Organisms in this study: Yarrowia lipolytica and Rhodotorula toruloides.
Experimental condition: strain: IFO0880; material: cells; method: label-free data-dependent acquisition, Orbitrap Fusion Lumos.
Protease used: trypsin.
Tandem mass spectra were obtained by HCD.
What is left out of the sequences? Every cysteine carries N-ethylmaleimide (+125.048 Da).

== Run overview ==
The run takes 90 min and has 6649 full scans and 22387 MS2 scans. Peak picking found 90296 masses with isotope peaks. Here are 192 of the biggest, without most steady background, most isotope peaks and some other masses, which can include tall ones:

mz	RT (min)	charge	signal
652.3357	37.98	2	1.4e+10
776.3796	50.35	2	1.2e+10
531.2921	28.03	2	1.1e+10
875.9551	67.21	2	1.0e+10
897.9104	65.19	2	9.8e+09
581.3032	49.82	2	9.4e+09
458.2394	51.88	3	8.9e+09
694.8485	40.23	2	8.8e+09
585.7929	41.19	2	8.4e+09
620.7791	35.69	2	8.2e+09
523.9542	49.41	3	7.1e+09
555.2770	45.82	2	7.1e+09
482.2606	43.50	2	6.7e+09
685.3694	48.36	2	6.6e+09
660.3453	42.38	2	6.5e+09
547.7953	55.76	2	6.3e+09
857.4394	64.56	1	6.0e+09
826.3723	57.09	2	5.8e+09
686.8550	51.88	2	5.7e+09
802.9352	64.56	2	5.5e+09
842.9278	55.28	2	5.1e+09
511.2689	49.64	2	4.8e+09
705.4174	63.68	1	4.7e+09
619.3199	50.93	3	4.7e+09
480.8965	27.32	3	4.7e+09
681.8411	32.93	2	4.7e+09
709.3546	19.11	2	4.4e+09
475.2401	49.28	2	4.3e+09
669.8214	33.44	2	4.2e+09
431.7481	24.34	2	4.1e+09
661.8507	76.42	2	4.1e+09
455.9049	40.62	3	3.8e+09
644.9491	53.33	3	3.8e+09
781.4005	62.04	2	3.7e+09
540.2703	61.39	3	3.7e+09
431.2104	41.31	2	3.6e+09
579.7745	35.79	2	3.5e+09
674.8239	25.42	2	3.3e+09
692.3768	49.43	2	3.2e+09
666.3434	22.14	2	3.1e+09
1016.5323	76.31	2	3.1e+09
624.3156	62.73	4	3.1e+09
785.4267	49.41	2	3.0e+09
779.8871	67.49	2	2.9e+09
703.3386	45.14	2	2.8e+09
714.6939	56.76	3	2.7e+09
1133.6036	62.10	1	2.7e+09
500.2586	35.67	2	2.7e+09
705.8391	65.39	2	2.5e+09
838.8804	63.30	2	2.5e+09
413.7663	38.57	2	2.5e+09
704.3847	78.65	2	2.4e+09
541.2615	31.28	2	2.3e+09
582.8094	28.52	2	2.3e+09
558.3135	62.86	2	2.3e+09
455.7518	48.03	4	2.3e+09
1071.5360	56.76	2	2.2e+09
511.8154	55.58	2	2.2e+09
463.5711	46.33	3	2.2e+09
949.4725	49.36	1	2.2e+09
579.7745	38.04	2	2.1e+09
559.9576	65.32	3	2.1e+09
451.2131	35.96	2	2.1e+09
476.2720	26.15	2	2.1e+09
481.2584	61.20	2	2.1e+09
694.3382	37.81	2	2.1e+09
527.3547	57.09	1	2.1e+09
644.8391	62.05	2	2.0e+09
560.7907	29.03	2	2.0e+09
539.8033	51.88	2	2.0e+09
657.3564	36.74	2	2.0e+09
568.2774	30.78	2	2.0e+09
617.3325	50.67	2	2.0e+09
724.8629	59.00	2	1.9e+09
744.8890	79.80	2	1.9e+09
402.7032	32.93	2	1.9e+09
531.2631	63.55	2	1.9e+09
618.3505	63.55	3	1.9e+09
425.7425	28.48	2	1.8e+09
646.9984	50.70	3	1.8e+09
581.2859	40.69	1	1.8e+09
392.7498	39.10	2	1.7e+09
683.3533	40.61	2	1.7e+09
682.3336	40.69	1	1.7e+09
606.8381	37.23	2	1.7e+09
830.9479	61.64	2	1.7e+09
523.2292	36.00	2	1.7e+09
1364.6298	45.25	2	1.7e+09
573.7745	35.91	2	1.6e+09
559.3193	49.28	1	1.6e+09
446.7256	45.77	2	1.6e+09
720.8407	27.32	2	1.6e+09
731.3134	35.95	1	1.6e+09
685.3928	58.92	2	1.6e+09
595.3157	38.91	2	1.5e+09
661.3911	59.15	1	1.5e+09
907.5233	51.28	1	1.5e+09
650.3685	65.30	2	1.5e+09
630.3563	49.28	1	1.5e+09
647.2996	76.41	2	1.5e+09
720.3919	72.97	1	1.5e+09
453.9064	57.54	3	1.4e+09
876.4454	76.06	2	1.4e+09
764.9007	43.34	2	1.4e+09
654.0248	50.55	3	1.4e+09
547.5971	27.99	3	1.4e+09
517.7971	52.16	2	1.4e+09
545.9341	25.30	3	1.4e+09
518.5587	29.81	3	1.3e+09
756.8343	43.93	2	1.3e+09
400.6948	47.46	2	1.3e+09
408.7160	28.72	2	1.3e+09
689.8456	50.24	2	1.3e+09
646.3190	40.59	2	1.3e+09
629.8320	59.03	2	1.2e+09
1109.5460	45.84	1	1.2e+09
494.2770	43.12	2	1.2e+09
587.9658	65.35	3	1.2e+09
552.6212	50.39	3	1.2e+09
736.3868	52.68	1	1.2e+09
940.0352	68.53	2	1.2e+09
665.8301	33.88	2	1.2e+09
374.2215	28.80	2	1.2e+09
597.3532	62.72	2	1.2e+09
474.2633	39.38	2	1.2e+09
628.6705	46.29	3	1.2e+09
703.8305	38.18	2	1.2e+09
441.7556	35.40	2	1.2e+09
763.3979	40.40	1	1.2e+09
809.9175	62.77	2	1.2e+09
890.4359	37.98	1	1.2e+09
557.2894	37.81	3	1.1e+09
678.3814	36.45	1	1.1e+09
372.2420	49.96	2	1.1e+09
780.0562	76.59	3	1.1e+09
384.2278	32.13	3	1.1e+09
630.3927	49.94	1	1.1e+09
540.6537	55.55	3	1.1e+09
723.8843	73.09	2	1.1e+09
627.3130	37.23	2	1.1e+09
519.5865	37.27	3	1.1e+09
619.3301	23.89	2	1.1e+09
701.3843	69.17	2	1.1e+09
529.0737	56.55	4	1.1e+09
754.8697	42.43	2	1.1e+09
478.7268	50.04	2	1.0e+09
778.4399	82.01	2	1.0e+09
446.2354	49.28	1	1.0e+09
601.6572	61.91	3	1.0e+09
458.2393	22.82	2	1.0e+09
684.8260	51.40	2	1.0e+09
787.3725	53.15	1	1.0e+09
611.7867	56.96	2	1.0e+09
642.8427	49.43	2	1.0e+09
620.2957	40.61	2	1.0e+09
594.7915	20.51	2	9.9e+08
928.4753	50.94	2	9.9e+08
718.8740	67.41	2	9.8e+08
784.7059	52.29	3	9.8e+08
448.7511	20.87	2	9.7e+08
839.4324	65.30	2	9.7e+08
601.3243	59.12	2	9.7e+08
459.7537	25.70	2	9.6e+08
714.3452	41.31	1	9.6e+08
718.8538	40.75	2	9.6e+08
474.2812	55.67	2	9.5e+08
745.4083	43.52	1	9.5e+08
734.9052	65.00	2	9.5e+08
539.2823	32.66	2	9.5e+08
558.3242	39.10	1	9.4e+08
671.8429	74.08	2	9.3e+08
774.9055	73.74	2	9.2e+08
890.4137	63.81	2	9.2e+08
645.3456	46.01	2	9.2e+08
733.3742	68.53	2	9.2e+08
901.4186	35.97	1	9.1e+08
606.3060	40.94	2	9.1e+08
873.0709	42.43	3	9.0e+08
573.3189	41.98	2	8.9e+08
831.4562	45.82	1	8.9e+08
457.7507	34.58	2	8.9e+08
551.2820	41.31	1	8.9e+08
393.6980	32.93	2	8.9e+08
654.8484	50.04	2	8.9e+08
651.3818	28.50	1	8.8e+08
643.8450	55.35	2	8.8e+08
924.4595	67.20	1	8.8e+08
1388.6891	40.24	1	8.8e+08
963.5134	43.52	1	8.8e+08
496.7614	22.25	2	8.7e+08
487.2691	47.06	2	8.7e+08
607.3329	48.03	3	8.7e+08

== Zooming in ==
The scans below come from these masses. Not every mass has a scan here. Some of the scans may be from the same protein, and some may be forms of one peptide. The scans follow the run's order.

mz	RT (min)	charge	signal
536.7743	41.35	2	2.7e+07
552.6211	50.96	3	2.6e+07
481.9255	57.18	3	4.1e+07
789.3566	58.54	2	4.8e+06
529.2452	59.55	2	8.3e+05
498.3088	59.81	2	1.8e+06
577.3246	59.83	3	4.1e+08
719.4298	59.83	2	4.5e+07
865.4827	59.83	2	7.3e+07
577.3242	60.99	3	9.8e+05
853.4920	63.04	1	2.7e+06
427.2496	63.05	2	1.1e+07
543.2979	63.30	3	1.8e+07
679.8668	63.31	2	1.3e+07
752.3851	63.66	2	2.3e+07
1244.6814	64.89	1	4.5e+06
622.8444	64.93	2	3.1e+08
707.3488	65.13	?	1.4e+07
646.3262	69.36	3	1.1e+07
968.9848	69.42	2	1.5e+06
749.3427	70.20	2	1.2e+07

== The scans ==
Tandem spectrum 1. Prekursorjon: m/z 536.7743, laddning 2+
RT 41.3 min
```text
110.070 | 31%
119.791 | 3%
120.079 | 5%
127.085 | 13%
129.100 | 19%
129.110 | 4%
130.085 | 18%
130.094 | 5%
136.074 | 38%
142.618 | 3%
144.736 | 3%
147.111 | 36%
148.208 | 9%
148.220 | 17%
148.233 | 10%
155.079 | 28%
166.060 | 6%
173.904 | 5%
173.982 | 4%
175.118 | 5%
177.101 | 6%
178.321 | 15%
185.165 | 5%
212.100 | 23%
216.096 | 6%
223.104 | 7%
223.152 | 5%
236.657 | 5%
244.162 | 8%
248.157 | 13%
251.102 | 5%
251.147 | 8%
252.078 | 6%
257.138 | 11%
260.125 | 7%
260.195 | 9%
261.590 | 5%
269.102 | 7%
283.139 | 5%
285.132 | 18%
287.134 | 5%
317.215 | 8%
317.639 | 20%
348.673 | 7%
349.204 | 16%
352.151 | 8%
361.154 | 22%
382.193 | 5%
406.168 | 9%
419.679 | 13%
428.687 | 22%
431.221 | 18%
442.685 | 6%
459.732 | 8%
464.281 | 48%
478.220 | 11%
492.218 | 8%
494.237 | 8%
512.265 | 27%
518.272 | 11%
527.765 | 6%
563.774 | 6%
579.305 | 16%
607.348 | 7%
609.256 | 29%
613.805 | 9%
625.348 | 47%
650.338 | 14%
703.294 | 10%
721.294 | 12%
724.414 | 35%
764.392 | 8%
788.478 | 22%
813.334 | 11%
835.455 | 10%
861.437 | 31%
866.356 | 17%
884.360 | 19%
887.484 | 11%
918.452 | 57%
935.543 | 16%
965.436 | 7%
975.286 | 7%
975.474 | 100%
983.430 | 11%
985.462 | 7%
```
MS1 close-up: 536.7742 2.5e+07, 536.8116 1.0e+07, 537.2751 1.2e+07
Interpretation: no confident match

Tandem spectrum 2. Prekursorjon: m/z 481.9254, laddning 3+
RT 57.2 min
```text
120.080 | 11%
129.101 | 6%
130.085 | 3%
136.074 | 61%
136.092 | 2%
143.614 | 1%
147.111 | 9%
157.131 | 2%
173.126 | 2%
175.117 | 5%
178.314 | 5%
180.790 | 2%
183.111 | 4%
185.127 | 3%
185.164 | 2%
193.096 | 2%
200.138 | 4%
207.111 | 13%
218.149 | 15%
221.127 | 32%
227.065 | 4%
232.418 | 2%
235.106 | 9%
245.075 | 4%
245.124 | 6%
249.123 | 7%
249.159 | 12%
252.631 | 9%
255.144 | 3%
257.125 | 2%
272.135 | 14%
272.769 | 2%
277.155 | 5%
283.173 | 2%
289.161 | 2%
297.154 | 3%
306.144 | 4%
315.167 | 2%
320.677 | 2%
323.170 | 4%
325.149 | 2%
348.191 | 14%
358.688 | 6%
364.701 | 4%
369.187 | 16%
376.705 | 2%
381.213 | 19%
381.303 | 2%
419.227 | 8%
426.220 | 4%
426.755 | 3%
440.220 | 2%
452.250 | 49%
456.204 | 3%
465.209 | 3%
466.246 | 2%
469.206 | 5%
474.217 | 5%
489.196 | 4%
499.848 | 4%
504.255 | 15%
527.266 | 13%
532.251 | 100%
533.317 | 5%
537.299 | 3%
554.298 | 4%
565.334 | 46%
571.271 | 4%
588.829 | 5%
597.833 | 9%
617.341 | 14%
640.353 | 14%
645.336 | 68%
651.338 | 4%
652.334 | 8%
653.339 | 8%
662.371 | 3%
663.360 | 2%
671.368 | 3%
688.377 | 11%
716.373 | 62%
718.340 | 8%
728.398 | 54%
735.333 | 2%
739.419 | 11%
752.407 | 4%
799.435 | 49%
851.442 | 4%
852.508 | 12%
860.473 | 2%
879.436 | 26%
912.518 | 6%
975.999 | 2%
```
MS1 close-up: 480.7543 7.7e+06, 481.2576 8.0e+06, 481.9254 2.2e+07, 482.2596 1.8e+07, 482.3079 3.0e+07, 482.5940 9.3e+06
Interpretation: RDPYLAYIAYAK, probability 99%
Source protein: Clathrin heavy chain (FGENESH: predicted gene_5.177, A0A0K3CHW1)
Peaks accounted for: y1 at 147.111 | y2 at 218.149 | y3 at 381.213 | y4 at 452.250 | y5 at 565.334 | y5++ at 283.173 | y6 at 728.398 | y6++ at 364.701 | y7 at 799.435 | y8 at 912.518 | b2 at 272.135 | b3 at 369.187 | b4 at 532.251 | b5 at 645.336 | b5++ at 323.170 | b6 at 716.373 | b6++ at 358.688 | b7 at 879.436 | b7++ at 440.220 | y1-H2O at 129.101 | y1-NH3 at 130.085 | y2-H2O at 200.138 | a4 at 504.255 | a5 at 617.341 | a6 at 688.377 | a7 at 851.442 | int(LA) at 185.127 | int(AY-CO) at 207.111 | int(AY) at 235.106 | int(YL-CO) at 249.159 | int(YL) at 277.155 | int(AYA) at 306.144 | int(YLA) at 348.191 | int(AYIA) at 419.227 | Imm-Y at 136.074

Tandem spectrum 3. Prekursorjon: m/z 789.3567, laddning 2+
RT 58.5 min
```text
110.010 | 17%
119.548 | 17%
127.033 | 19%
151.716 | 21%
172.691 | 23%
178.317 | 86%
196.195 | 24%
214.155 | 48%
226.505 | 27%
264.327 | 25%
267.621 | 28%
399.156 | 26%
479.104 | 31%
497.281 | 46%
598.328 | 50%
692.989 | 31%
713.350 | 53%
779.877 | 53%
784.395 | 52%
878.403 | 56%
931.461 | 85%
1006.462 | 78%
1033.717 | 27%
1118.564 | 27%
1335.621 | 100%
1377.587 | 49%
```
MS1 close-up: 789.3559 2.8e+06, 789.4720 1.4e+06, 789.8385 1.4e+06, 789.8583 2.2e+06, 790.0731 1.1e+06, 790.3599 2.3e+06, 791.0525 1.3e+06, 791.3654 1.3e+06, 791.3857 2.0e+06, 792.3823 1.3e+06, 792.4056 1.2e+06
Interpretation: VTSCMFADTPQPR, probability 99%
Source protein: Uncharacterized protein (FGENESH: predicted gene_12.47, A0A0K3CS67)
Peaks accounted for: y4 at 497.281 | y5 at 598.328 | y6 at 713.350 | y7 at 784.395 | y8 at 931.461 | y11 at 1377.587

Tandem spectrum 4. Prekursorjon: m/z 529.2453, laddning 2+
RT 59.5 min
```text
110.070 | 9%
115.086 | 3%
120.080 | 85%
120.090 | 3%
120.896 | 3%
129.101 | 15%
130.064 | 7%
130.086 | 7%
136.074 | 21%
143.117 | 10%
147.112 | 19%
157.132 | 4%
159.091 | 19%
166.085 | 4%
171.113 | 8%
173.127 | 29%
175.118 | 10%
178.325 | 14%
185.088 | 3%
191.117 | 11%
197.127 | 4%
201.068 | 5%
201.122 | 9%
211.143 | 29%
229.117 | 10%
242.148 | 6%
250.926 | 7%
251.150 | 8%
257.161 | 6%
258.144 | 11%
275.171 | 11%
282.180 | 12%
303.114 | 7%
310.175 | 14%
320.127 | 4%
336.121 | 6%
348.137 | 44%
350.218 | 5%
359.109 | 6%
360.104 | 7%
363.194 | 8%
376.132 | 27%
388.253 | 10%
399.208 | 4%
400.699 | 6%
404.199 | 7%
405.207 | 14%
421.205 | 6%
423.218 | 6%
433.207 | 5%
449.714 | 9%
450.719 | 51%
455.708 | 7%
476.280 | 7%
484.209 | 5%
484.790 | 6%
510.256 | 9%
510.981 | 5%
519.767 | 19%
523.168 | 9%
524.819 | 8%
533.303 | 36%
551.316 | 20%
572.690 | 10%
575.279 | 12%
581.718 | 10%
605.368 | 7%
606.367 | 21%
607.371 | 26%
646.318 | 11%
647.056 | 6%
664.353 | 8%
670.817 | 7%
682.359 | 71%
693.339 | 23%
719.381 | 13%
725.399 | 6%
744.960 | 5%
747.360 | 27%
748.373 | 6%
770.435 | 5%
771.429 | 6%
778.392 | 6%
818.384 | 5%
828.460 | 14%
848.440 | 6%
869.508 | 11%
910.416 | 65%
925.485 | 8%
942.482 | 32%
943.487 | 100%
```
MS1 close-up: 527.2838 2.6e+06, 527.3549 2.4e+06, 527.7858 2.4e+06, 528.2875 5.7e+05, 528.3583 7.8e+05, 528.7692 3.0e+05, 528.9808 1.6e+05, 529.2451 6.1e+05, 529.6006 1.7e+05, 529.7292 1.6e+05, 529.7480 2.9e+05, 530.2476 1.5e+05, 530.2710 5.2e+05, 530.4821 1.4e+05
Interpretation: FCMYLQK, probability 95%
Source protein: Uncharacterized protein (FGENESH: predicted gene_12.47, A0A0K3CS67)
Peaks accounted for: y1 at 147.112 | y2 at 275.171 | y3 at 388.253 | y4 at 551.316 | y5 at 682.359 | y6 at 910.416 | y6++ at 455.708 | b2 at 376.132 | y1-H2O at 129.101 | y1-NH3 at 130.086 | y2-H2O at 257.161 | y2-NH3 at 258.144 | y4-H2O at 533.303 | a2 at 348.137 | int(CMY) at 523.168 | Imm-F at 120.080 | Imm-Y at 136.074

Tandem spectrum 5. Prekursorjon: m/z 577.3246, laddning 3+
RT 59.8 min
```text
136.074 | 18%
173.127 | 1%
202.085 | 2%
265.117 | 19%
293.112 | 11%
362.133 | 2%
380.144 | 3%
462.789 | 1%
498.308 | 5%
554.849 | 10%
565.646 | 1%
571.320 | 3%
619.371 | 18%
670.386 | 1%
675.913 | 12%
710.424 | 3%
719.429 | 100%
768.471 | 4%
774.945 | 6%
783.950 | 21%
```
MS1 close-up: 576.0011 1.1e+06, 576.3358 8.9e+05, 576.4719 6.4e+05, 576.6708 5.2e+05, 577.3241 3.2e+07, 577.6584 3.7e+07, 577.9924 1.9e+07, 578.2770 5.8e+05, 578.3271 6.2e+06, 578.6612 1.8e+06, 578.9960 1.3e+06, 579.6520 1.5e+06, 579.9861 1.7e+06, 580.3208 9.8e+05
Interpretation: YESLELARPVLVQGR, probability 99%
Source protein: Clathrin heavy chain (FGENESH: predicted gene_5.177, A0A0K3CHW1)
Peaks accounted for: y7 at 768.471 | y8++ at 462.789 | y9++ at 498.308 | y10++ at 554.849 | y11++ at 619.371 | y12++ at 675.913 | y13++ at 719.429 | y14++ at 783.950 | b2 at 293.112 | b3 at 380.144 | y13-H2O++ at 710.424 | y14-H2O++ at 774.945 | b3-H2O at 362.133 | a2 at 265.117 | precursor-H2O+++ at 571.320 | Imm-Y at 136.074

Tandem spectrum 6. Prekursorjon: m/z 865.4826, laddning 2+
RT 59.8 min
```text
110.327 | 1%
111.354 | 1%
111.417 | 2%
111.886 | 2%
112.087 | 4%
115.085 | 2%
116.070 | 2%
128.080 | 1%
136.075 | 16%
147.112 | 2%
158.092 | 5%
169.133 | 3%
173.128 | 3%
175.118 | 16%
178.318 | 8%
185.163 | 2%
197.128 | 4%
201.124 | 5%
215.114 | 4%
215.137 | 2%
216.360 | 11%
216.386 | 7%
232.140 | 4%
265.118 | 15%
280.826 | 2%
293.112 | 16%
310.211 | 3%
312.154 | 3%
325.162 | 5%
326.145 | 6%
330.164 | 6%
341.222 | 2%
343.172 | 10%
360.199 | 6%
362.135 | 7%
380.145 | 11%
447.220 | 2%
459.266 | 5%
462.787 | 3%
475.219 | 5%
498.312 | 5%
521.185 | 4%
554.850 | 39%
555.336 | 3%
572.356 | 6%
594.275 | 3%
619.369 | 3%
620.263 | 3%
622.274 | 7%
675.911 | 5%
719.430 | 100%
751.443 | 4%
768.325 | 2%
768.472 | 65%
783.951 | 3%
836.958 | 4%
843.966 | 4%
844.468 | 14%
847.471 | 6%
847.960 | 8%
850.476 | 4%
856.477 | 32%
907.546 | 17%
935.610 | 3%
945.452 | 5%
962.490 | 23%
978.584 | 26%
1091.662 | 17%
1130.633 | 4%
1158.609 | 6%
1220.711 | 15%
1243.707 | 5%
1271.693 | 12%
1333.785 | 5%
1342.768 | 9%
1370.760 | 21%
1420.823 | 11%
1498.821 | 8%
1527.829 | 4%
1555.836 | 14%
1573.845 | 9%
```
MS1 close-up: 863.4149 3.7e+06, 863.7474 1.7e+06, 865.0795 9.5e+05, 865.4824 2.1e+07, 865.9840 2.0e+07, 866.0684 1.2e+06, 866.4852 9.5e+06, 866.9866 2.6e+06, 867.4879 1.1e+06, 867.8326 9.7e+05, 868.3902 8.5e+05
The same neutral mass as scan 5, in a different charge state and at about the same time. Shared peaks include that scan's y7, y8++, y9++, y10++, y11++, y12++, y13++ and y14++.
Interpretation: YESLELARPVLVQGR, probability 99%
Source protein: Clathrin heavy chain (FGENESH: predicted gene_5.177, A0A0K3CHW1)
Peaks accounted for: y1 at 175.118 | y2 at 232.140 | y3 at 360.199 | y4 at 459.266 | y5 at 572.356 | y7 at 768.472 | y8++ at 462.787 | y9++ at 498.312 | y10++ at 554.850 | y11++ at 619.369 | y12++ at 675.911 | y13++ at 719.430 | y14++ at 783.951 | b2 at 293.112 | b3 at 380.145 | b5 at 622.274 | b8 at 962.490 | b10 at 1158.609 | b11 at 1271.693 | b12 at 1370.760 | b13 at 1498.821 | b14 at 1555.836 | y1-NH3 at 158.092 | y2-NH3 at 215.114 | y3-NH3 at 343.172 | y7-NH3 at 751.443 | y8-NH3 at 907.546 | y9-NH3 at 978.584 | y10-NH3 at 1091.662 | y11-NH3 at 1220.711 | y12-NH3 at 1333.785 | y13-NH3 at 1420.823 | b3-H2O at 362.135 | b4-H2O at 475.219 | a2 at 265.118 | a5 at 594.275 | a11 at 1243.707 | a12 at 1342.768 | precursor-H2O++ at 856.477 | int(PV-CO) at 169.133 | int(SL-CO) at 173.128 | int(PV) at 197.128 | int(SL) at 201.124 | int(PVL) at 310.211 | int(ESL-H2O) at 312.154 | int(ESL) at 330.164 | Imm-R-NH3 at 112.087 | Imm-Y at 136.075

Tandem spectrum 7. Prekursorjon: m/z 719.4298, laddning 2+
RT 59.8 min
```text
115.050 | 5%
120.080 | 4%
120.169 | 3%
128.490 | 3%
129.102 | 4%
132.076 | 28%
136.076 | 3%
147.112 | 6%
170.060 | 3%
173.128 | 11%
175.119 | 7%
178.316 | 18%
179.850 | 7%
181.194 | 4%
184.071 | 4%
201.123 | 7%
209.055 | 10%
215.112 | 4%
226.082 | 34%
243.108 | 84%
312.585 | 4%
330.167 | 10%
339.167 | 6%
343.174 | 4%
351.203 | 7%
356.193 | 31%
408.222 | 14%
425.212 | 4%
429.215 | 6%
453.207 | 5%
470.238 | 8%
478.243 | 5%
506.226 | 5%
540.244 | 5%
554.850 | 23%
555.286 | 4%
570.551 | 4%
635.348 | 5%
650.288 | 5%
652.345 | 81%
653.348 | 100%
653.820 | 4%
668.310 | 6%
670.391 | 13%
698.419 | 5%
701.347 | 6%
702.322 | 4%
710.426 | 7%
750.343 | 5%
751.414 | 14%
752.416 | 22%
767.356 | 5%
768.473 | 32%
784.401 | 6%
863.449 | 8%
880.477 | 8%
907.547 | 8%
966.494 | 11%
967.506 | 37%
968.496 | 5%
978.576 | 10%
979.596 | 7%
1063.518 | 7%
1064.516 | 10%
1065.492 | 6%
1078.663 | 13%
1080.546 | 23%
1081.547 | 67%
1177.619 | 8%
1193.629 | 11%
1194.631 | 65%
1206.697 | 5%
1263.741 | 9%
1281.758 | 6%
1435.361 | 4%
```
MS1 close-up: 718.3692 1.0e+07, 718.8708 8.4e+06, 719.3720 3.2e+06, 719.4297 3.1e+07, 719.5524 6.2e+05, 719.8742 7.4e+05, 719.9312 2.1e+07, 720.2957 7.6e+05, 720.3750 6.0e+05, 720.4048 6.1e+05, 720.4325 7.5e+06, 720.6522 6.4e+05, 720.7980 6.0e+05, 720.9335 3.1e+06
Relative to scan 6, the neutral mass is about 292.11 Da lighter. The two peak together, so the shorter may have broken off the longer in the ion source. Shared peaks include scan 6's y1, y7 and y10++. Moved by the same mass: scan 6's b5 to 330.167 (b3 here), b8 to 670.391 (b6 here), b11 to 979.596 (b9 here), b12 to 1078.663 (b10 here), b14 to 1263.741 (b12 here).
Interpretation: SLELARPVLVQGR, probability 99%
Source protein: Clathrin heavy chain (FGENESH: predicted gene_5.177, A0A0K3CHW1)
Peaks accounted for: y1 at 175.119 | y7 at 768.473 | y10++ at 554.850 | b2 at 201.123 | b3 at 330.167 | b6 at 670.391 | b9 at 979.596 | b10 at 1078.663 | b12 at 1263.741 | y2-NH3 at 215.112 | y3-NH3 at 343.174 | y8-NH3 at 907.547 | y9-NH3 at 978.576 | a2 at 173.128 | precursor-H2O++ at 710.426

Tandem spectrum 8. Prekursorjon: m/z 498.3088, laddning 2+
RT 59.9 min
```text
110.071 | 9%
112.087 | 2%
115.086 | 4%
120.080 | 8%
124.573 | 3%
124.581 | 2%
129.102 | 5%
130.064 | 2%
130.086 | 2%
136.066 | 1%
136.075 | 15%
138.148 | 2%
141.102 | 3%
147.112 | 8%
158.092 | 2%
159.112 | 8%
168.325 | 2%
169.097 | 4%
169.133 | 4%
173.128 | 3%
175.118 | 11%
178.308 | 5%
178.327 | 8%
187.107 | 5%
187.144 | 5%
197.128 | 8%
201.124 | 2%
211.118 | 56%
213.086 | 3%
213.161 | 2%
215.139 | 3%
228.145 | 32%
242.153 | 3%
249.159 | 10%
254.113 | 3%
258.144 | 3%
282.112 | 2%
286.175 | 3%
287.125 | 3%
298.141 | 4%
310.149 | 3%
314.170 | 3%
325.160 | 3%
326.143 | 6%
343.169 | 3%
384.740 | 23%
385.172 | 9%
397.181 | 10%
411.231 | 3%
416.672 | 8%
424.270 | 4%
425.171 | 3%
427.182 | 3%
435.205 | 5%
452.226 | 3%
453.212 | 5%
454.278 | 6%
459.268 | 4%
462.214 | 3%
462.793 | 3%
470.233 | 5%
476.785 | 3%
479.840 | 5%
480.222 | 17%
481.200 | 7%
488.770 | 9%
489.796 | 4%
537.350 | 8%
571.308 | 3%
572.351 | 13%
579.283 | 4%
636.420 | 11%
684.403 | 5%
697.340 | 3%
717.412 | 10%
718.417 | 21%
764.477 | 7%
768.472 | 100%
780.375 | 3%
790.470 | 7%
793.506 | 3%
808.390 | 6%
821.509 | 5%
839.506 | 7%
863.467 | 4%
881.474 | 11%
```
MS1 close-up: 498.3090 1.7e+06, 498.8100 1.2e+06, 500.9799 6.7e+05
Compared with scan 7, the neutral mass is about 442.24 Da lighter. The two peak together, so the shorter may have broken off the longer in the ion source. Recurring here: scan 7's y1 and y7. Shifted by that mass: that scan's b6 to 228.145 (b2 here), b9 to 537.350 (b5 here), b10 to 636.420 (b6 here), b12 to 821.509 (b8 here).
Interpretation: ARPVLVQGR, probability 99%
Source protein: Clathrin heavy chain (FGENESH: predicted gene_5.177, A0A0K3CHW1)
Peaks accounted for: y1 at 175.118 | y4 at 459.268 | y5 at 572.351 | y7 at 768.472 | y7++ at 384.740 | y8++ at 462.793 | b2 at 228.145 | b4 at 424.270 | b5 at 537.350 | b6 at 636.420 | b7 at 764.477 | b8 at 821.509 | y1-NH3 at 158.092 | y3-NH3 at 343.169 | y8-NH3++ at 454.278 | b2-NH3 at 211.118 | a8 at 793.506 | precursor-NH3++ at 489.796 | int(PV-CO) at 169.133 | int(PV) at 197.128 | int(VL) at 213.161 | Imm-R-NH3 at 112.087

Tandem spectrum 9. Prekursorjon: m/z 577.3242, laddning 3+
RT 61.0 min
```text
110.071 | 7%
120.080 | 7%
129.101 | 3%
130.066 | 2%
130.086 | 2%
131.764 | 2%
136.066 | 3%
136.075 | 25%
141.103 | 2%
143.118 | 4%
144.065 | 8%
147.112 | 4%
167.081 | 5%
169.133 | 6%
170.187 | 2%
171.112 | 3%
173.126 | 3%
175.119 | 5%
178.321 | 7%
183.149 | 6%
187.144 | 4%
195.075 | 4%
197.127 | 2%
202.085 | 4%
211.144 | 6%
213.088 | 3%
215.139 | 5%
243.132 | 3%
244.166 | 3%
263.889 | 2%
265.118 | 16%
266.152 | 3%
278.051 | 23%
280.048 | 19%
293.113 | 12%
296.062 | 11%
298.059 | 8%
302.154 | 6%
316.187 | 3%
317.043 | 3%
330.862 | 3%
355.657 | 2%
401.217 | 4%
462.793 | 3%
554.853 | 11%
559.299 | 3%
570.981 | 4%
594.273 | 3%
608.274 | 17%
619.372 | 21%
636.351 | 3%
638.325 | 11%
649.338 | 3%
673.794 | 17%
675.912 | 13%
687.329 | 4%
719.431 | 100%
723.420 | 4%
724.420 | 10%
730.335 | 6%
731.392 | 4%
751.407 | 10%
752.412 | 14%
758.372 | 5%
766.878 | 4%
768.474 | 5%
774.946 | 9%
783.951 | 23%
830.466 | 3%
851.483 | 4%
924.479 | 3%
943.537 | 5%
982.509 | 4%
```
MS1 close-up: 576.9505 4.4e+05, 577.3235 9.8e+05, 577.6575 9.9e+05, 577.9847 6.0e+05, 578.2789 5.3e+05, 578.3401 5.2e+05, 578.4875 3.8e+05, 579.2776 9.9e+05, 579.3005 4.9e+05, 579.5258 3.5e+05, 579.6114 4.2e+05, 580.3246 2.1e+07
Same neutral mass as scan 6, at another charge. Shared peaks include that scan's y1, y7, y8++, y10++, y11++, y12++, y13++ and y14++.
Interpretation: YESLELARPVLVQGR, probability 99%
Source protein: Clathrin heavy chain (FGENESH: predicted gene_5.177, A0A0K3CHW1)
Peaks accounted for: y1 at 175.119 | y7 at 768.474 | y8++ at 462.793 | y10++ at 554.853 | y11++ at 619.372 | y12++ at 675.912 | y13++ at 719.431 | y14++ at 783.951 | b2 at 293.113 | b11++ at 636.351 | y14-H2O++ at 774.946 | a2 at 265.118 | int(PV-CO) at 169.133 | int(PV) at 197.127 | int(LE-CO) at 215.139 | int(LE) at 243.132 | Imm-Y at 136.075

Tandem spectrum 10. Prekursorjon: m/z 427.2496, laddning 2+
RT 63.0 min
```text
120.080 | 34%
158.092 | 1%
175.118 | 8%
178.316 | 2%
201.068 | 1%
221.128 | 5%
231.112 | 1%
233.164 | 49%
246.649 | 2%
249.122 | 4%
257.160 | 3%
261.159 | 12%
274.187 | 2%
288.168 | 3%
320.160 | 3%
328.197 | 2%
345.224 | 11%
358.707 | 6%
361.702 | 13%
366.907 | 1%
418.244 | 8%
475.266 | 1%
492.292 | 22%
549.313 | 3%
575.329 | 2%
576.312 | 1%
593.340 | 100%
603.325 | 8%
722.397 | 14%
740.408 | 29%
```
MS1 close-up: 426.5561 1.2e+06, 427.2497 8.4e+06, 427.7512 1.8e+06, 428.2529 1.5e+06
Interpretation: LFTFAVR, probability 99%
Source protein: Clathrin heavy chain (FGENESH: predicted gene_5.177, A0A0K3CHW1)
Peaks accounted for: y1 at 175.118 | y2 at 274.187 | y3 at 345.224 | y4 at 492.292 | y4++ at 246.649 | y5 at 593.340 | y6 at 740.408 | b2 at 261.159 | y1-NH3 at 158.092 | y2-NH3 at 257.160 | y3-NH3 at 328.197 | y4-NH3 at 475.266 | y5-H2O at 575.329 | y5-NH3 at 576.312 | y5-H2O++ at 288.168 | y6-H2O at 722.397 | y6-H2O++ at 361.702 | a2 at 233.164 | precursor-H2O++ at 418.244 | int(FT-CO) at 221.128 | int(FT-H2O) at 231.112 | int(FT) at 249.122 | int(TFA) at 320.160 | Imm-F at 120.080

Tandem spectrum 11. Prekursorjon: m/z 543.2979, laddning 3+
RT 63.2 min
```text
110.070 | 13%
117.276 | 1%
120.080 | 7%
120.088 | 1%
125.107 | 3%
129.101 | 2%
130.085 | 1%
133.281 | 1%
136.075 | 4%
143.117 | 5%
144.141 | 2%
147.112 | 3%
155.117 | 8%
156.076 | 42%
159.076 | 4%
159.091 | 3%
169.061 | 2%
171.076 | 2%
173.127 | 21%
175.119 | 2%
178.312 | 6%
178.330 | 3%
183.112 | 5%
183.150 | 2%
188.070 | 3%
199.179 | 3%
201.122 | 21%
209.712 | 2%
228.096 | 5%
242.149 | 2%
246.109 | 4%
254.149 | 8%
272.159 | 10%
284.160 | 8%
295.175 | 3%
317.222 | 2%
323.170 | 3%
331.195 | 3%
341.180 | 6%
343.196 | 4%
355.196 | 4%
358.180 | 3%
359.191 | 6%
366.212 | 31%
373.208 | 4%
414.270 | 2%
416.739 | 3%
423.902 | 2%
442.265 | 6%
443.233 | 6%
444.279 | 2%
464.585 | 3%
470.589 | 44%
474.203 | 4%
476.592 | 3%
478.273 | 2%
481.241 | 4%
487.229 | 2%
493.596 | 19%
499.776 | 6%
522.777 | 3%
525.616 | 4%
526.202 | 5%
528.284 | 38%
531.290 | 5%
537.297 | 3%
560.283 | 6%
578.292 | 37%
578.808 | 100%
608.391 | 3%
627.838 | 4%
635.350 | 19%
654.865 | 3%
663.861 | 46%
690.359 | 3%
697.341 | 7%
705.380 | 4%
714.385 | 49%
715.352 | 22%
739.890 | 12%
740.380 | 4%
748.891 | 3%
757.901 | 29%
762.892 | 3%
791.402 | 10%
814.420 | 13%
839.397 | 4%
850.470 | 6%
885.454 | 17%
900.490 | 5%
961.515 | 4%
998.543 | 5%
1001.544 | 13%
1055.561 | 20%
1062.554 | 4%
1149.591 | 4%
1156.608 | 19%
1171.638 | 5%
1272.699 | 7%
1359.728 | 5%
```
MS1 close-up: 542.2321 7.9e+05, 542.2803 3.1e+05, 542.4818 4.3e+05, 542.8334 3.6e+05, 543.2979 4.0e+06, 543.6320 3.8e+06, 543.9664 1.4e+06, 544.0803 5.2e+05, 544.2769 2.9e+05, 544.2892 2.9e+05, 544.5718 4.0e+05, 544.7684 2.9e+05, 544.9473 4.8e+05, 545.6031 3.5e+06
Interpretation: LSTGITGLAVHPDPLH, probability 99%
Source protein: NADH dehydrogenase (Ubiquinone) 1 alpha subcomplex 5 (Rt10032_c01g0039, A0A511K6P8)
Peaks accounted for: y1 at 156.076 | y3 at 366.212 | y4 at 481.241 | y5 at 578.292 | y6 at 715.352 | y6++ at 358.180 | y7 at 814.420 | y8 at 885.454 | y8++ at 443.233 | y9 at 998.543 | y9++ at 499.776 | y10 at 1055.561 | y10++ at 528.284 | y11 at 1156.608 | y11++ at 578.808 | y12++ at 635.350 | y13++ at 663.861 | y14++ at 714.385 | y14+++ at 476.592 | y15++ at 757.901 | b2 at 201.122 | b4 at 359.191 | b14 at 1359.728 | y5-H2O at 560.283 | y6-H2O at 697.341 | y14-H2O++ at 705.380 | y15-H2O++ at 748.891 | b2-H2O at 183.112 | b3-H2O at 284.160 | b4-H2O at 341.180 | a2 at 173.127 | a4 at 331.195 | precursor-H2O+++ at 537.297 | int(TG) at 159.076 | int(STG-H2O) at 228.096 | int(GLA) at 242.149 | int(STG) at 246.109 | int(TGI-H2O) at 254.149 | int(TGI) at 272.159 | int(TGLA) at 343.196 | int(TGIT) at 373.208 | Imm-H at 110.070

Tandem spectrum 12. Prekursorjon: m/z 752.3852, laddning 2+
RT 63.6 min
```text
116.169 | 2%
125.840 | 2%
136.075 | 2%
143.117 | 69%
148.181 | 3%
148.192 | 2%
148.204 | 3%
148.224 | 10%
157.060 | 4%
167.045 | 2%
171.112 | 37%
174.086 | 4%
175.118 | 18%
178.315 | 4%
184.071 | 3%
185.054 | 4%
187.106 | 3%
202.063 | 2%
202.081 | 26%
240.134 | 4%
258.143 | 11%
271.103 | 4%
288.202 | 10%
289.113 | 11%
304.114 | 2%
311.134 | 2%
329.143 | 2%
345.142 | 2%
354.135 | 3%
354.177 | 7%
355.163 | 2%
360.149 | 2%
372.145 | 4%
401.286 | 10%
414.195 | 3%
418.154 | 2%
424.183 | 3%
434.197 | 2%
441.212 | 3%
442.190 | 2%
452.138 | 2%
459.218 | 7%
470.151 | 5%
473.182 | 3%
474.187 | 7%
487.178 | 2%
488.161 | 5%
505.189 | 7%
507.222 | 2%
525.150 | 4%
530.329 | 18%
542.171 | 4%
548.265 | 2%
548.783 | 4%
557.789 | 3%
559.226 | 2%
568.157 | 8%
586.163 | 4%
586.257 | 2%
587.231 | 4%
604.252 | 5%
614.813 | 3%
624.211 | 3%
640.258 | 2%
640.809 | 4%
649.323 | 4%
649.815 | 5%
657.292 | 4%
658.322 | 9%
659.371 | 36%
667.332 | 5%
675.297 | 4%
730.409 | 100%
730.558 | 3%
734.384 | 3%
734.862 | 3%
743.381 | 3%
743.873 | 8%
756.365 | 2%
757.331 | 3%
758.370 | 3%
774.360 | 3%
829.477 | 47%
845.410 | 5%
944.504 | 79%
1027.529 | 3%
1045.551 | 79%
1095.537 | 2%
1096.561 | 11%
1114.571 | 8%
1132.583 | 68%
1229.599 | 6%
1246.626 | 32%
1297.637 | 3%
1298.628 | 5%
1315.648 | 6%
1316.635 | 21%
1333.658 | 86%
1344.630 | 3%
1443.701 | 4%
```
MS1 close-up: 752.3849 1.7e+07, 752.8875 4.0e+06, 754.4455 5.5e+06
Interpretation: AVSNSTDVAEELLR, probability 99%
Source protein: Clathrin heavy chain (FGENESH: predicted gene_5.177, A0A0K3CHW1)
Peaks accounted for: y1 at 175.118 | y2 at 288.202 | y3 at 401.286 | y4 at 530.329 | y5 at 659.371 | y6 at 730.409 | y7 at 829.477 | y8 at 944.504 | y9 at 1045.551 | y10 at 1132.583 | y11 at 1246.626 | y12 at 1333.658 | y12++ at 667.332 | b2 at 171.112 | b3 at 258.143 | b5 at 459.218 | b7 at 675.297 | b8 at 774.360 | y10-H2O at 1114.571 | y10-H2O++ at 557.789 | y11-NH3 at 1229.599 | y11-H2O++ at 614.813 | y12-H2O at 1315.648 | y12-NH3 at 1316.635 | y12-H2O++ at 658.322 | b3-H2O at 240.134 | b4-H2O at 354.177 | b4-NH3 at 355.163 | b5-H2O at 441.212 | b5-NH3 at 442.190 | b8-NH3 at 757.331 | a2 at 143.117 | precursor-H2O++ at 743.381 | precursor-NH3++ at 743.873 | int(SN-CO) at 174.086 | int(SN-H2O) at 184.071 | int(VS) at 187.106 | int(SN) at 202.081 | int(SNS-H2O) at 271.103 | int(SNS) at 289.113 | int(STD) at 304.114 | int(NSTD) at 418.154

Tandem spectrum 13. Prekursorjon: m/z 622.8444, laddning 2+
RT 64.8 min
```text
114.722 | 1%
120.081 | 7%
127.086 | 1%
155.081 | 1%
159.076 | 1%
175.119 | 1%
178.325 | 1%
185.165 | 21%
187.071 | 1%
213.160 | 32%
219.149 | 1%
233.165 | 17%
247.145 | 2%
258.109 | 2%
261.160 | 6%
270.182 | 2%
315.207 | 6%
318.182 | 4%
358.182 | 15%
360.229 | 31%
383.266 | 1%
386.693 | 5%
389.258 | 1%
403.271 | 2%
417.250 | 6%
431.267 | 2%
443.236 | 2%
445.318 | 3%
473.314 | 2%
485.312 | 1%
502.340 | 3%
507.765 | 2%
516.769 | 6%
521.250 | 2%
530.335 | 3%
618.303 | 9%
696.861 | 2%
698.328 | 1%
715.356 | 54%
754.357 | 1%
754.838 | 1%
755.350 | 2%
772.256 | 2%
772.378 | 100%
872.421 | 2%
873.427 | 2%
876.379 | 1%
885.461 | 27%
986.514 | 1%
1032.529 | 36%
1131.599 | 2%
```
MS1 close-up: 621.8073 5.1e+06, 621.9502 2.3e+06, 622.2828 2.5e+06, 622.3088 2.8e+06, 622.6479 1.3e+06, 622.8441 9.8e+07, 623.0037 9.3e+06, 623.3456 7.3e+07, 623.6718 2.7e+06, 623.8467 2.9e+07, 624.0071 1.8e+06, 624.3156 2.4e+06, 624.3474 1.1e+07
Interpretation: IVFIGPPGSAMR, probability 90%
Source protein: Acetyl-CoA carboxylase (FGENESH: predicted gene_1.238, A0A0K3C6V6)
Peaks accounted for: y1 at 175.119 | y5 at 521.250 | y6 at 618.303 | y7 at 715.356 | y7++ at 358.182 | y8 at 772.378 | y8++ at 386.693 | y9 at 885.461 | y9++ at 443.236 | y10 at 1032.529 | y10++ at 516.769 | y11 at 1131.599 | b2 at 213.160 | b3 at 360.229 | b4 at 473.314 | b5 at 530.335 | y7-NH3 at 698.328 | y8-NH3 at 755.350 | y10-H2O++ at 507.765 | a2 at 185.165 | a4 at 445.318 | a5 at 502.340 | int(GP-CO) at 127.086 | int(GP) at 155.081 | int(SA) at 159.076 | int(VF-CO) at 219.149 | int(FI-CO) at 233.165 | int(VF) at 247.145 | int(FI) at 261.160 | int(FIG) at 318.182 | int(VFIG) at 417.250 | Imm-F at 120.081

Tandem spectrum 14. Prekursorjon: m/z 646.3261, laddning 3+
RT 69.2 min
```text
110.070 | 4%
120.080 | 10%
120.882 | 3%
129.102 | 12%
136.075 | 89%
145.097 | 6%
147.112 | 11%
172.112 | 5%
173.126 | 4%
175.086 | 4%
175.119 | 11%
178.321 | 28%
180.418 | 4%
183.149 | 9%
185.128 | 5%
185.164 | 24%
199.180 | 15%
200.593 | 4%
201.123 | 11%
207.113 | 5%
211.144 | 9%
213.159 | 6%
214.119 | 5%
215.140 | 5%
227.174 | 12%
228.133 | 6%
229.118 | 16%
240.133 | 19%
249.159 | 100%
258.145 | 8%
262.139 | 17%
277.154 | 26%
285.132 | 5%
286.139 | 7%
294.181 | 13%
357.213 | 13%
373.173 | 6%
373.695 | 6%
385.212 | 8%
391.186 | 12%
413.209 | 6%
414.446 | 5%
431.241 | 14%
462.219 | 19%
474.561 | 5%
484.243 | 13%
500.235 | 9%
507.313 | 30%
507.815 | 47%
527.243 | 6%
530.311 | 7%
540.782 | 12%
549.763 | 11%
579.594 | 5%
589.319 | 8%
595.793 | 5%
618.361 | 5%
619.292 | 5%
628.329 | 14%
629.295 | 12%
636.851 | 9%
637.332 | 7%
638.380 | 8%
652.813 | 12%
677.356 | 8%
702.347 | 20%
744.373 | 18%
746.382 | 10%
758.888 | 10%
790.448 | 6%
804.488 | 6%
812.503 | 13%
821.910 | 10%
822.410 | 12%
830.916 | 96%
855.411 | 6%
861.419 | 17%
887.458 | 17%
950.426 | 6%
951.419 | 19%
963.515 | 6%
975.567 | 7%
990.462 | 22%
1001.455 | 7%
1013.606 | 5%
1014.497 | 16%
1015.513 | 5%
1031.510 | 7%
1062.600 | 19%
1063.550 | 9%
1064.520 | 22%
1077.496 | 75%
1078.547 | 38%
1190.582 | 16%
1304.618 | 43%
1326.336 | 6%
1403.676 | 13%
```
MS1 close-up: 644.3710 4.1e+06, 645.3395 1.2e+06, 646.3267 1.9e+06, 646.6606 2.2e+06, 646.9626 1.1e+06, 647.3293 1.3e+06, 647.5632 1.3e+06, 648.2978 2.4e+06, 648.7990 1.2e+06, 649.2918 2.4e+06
Interpretation: YLGSIVNLSEDSEVHFK, probability 99%
Source protein: Clathrin heavy chain (FGENESH: predicted gene_5.177, A0A0K3CHW1)
Peaks accounted for: y1 at 147.112 | y2 at 294.181 | y3 at 431.241 | y4 at 530.311 | y6 at 746.382 | y6++ at 373.695 | y7 at 861.419 | y8 at 990.462 | y9 at 1077.496 | y10 at 1190.582 | y10++ at 595.793 | y11 at 1304.618 | y11++ at 652.813 | y12 at 1403.676 | y12++ at 702.347 | y13++ at 758.888 | y15++ at 830.916 | y16++ at 887.458 | b2 at 277.154 | b15++ at 822.410 | y1-H2O at 129.102 | y15-H2O++ at 821.910 | a2 at 249.159 | int(IV-CO) at 185.164 | int(SI) at 201.123 | int(IV) at 213.159 | int(VN) at 214.119 | int(NL) at 228.133 | int(EV) at 229.118 | int(LGS-H2O) at 240.133 | int(LGS) at 258.145 | int(GSIV) at 357.213 | Imm-H at 110.070 | Imm-F at 120.080 | Imm-Y at 136.075

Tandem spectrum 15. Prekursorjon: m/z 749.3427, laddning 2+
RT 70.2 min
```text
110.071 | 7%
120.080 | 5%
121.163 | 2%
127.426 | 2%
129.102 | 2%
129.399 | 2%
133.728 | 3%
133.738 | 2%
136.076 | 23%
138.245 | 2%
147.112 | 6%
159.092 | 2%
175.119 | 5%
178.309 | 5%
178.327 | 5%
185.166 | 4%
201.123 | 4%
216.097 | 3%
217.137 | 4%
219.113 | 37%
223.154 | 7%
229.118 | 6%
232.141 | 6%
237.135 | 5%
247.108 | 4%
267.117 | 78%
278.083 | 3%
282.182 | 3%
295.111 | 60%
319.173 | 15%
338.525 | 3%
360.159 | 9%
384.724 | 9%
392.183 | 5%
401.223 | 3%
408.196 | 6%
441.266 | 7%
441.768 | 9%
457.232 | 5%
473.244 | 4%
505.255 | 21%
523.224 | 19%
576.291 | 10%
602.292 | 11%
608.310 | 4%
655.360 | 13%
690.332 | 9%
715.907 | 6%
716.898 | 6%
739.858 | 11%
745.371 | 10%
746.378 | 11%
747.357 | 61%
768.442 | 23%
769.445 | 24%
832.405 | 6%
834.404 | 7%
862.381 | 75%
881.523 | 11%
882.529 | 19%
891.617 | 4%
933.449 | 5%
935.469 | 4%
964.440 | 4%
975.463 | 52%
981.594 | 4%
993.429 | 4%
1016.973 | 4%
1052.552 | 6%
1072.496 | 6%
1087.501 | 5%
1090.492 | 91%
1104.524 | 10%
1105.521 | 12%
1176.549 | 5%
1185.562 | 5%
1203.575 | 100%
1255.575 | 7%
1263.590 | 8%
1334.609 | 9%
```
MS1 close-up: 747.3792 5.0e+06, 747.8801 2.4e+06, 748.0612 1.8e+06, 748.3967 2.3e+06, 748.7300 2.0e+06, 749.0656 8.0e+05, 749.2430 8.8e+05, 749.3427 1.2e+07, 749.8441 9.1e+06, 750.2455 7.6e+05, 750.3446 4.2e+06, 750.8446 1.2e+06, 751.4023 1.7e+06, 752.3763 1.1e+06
Interpretation: YMLDLDGNAWSGR, probability 99%
Source protein: BY PROTMAP: gi|472586237|gb|EMS23765.1| glycosyltransferase family 90 protein [Rhodosporidium toruloides NP11] gi|647397677|emb|CDR40913.1| RHTO0S05e08724g1_1 [Rhodosporidium toruloides] (FGENESH: predicted gene_12.217, A0A0K3CSM7)
Peaks accounted for: y1 at 175.119 | y2 at 232.141 | y3 at 319.173 | y4 at 505.255 | y5 at 576.291 | y6 at 690.332 | y7 at 747.357 | y8 at 862.381 | y9 at 975.463 | y10 at 1090.492 | y11 at 1203.575 | y11++ at 602.292 | y12 at 1334.609 | b2 at 295.111 | b3 at 408.196 | b4 at 523.224 | b9 at 993.429 | y11-H2O at 1185.562 | a2 at 267.117 | int(LD-CO) at 201.123 | int(LD) at 229.118 | int(MLD) at 360.159 | int(LDLD) at 457.232 | int(MLDL) at 473.244 | Imm-Y at 136.076 | Imm-W at 159.092

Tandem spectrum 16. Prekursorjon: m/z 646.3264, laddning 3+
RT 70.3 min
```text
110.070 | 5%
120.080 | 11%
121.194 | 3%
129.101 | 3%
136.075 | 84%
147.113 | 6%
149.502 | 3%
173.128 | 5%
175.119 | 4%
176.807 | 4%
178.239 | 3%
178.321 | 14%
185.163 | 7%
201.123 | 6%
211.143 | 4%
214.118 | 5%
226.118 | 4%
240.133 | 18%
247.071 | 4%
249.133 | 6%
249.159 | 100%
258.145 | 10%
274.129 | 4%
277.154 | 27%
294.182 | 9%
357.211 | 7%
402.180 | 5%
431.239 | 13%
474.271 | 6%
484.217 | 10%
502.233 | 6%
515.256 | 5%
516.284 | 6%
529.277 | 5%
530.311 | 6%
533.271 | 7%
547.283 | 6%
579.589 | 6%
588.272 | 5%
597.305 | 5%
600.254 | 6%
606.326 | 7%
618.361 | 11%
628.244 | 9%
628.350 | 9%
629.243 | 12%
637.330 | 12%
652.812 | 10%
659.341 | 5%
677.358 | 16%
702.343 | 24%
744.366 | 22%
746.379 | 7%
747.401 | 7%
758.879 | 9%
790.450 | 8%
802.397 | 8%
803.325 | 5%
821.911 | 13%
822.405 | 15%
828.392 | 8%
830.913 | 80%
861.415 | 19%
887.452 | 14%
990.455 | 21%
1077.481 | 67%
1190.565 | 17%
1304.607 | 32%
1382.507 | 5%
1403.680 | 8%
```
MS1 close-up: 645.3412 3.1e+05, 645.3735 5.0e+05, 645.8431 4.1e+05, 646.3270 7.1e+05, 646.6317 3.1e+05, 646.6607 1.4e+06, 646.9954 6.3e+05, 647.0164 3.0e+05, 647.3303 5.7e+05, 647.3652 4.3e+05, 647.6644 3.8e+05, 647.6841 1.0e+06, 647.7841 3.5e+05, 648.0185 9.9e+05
The same precursor as scan 14. Recurring here: scan 14's y10, y11, y11++, y12, y12++, y13++, y15++ and y16++.
Interpretation: YLGSIVNLSEDSEVHFK, probability 99%
Source protein: Clathrin heavy chain (FGENESH: predicted gene_5.177, A0A0K3CHW1)
Peaks accounted for: y1 at 147.113 | y2 at 294.182 | y3 at 431.239 | y4 at 530.311 | y5 at 659.341 | y6 at 746.379 | y7 at 861.415 | y8 at 990.455 | y9 at 1077.481 | y10 at 1190.565 | y11 at 1304.607 | y11++ at 652.812 | y12 at 1403.680 | y12++ at 702.343 | y13++ at 758.879 | y14++ at 802.397 | y15++ at 830.913 | y16++ at 887.452 | b2 at 277.154 | b7 at 747.401 | b15++ at 822.405 | y1-H2O at 129.101 | y15-H2O++ at 821.911 | b5-H2O at 516.284 | a2 at 249.159 | int(SI-CO) at 173.128 | int(SI) at 201.123 | int(VN) at 214.118 | int(LGS-H2O) at 240.133 | int(LGS) at 258.145 | int(GSIV) at 357.211 | Imm-H at 110.070 | Imm-F at 120.080 | Imm-Y at 136.075

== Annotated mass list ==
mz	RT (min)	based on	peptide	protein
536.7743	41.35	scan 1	unassigned	-
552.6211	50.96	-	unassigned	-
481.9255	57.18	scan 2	RDPYLAYIAYAK	Clathrin heavy chain (A0A0K3CHW1)
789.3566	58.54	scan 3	VTSCMFADTPQPR	Uncharacterized protein (A0A0K3CS67)
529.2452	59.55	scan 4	FCMYLQK	Uncharacterized protein (A0A0K3CS67)
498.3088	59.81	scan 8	ARPVLVQGR	Clathrin heavy chain (A0A0K3CHW1)
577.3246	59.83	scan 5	YESLELARPVLVQGR	Clathrin heavy chain (A0A0K3CHW1)
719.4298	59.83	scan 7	SLELARPVLVQGR	Clathrin heavy chain (A0A0K3CHW1)
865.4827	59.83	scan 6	YESLELARPVLVQGR	Clathrin heavy chain (A0A0K3CHW1)
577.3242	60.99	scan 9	YESLELARPVLVQGR	Clathrin heavy chain (A0A0K3CHW1)
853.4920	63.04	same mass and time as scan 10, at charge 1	LFTFAVR	Clathrin heavy chain (A0A0K3CHW1)
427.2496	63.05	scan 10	LFTFAVR	Clathrin heavy chain (A0A0K3CHW1)
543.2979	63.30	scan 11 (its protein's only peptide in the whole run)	LSTGITGLAVHPDPLH	NADH dehydrogenase (Ubiquinone) 1 alpha subcomplex 5 (A0A511K6P8) (rests on one peptide)
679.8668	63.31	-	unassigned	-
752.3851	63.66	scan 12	AVSNSTDVAEELLR	Clathrin heavy chain (A0A0K3CHW1)
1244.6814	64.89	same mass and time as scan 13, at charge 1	IVFIGPPGSAMR	Acetyl-CoA carboxylase (A0A0K3C6V6)
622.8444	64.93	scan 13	IVFIGPPGSAMR	Acetyl-CoA carboxylase (A0A0K3C6V6)
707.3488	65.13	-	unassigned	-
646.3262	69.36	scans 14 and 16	YLGSIVNLSEDSEVHFK	Clathrin heavy chain (A0A0K3CHW1)
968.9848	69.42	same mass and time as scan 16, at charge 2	YLGSIVNLSEDSEVHFK	Clathrin heavy chain (A0A0K3CHW1)
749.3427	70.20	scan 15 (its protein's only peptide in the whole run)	YMLDLDGNAWSGR	BY PROTMAP: gi|472586237|gb|EMS23765.1| glycosyltransferase family 90 protein [Rhodosporidium toruloides NP11] gi|647397677|emb|CDR40913.1| RHTO0S05e08724g1_1 [Rhodosporidium toruloides] (A0A0K3CSM7) (rests on one peptide)

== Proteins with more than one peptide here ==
- Scans 2, 5, 6, 7, 8, 9, 10, 12, 14 and 16: 7 peptides of Clathrin heavy chain (FGENESH: predicted gene_5.177, A0A0K3CHW1). These scans cover residues 228-234, 442-456, 727-743, 925-936 and 1555-1568 of its 1662 residues.
- Scans 3 and 4: 2 peptides of Uncharacterized protein (FGENESH: predicted gene_12.47, A0A0K3CS67). These scans cover residues 274-293 of its 521 residues.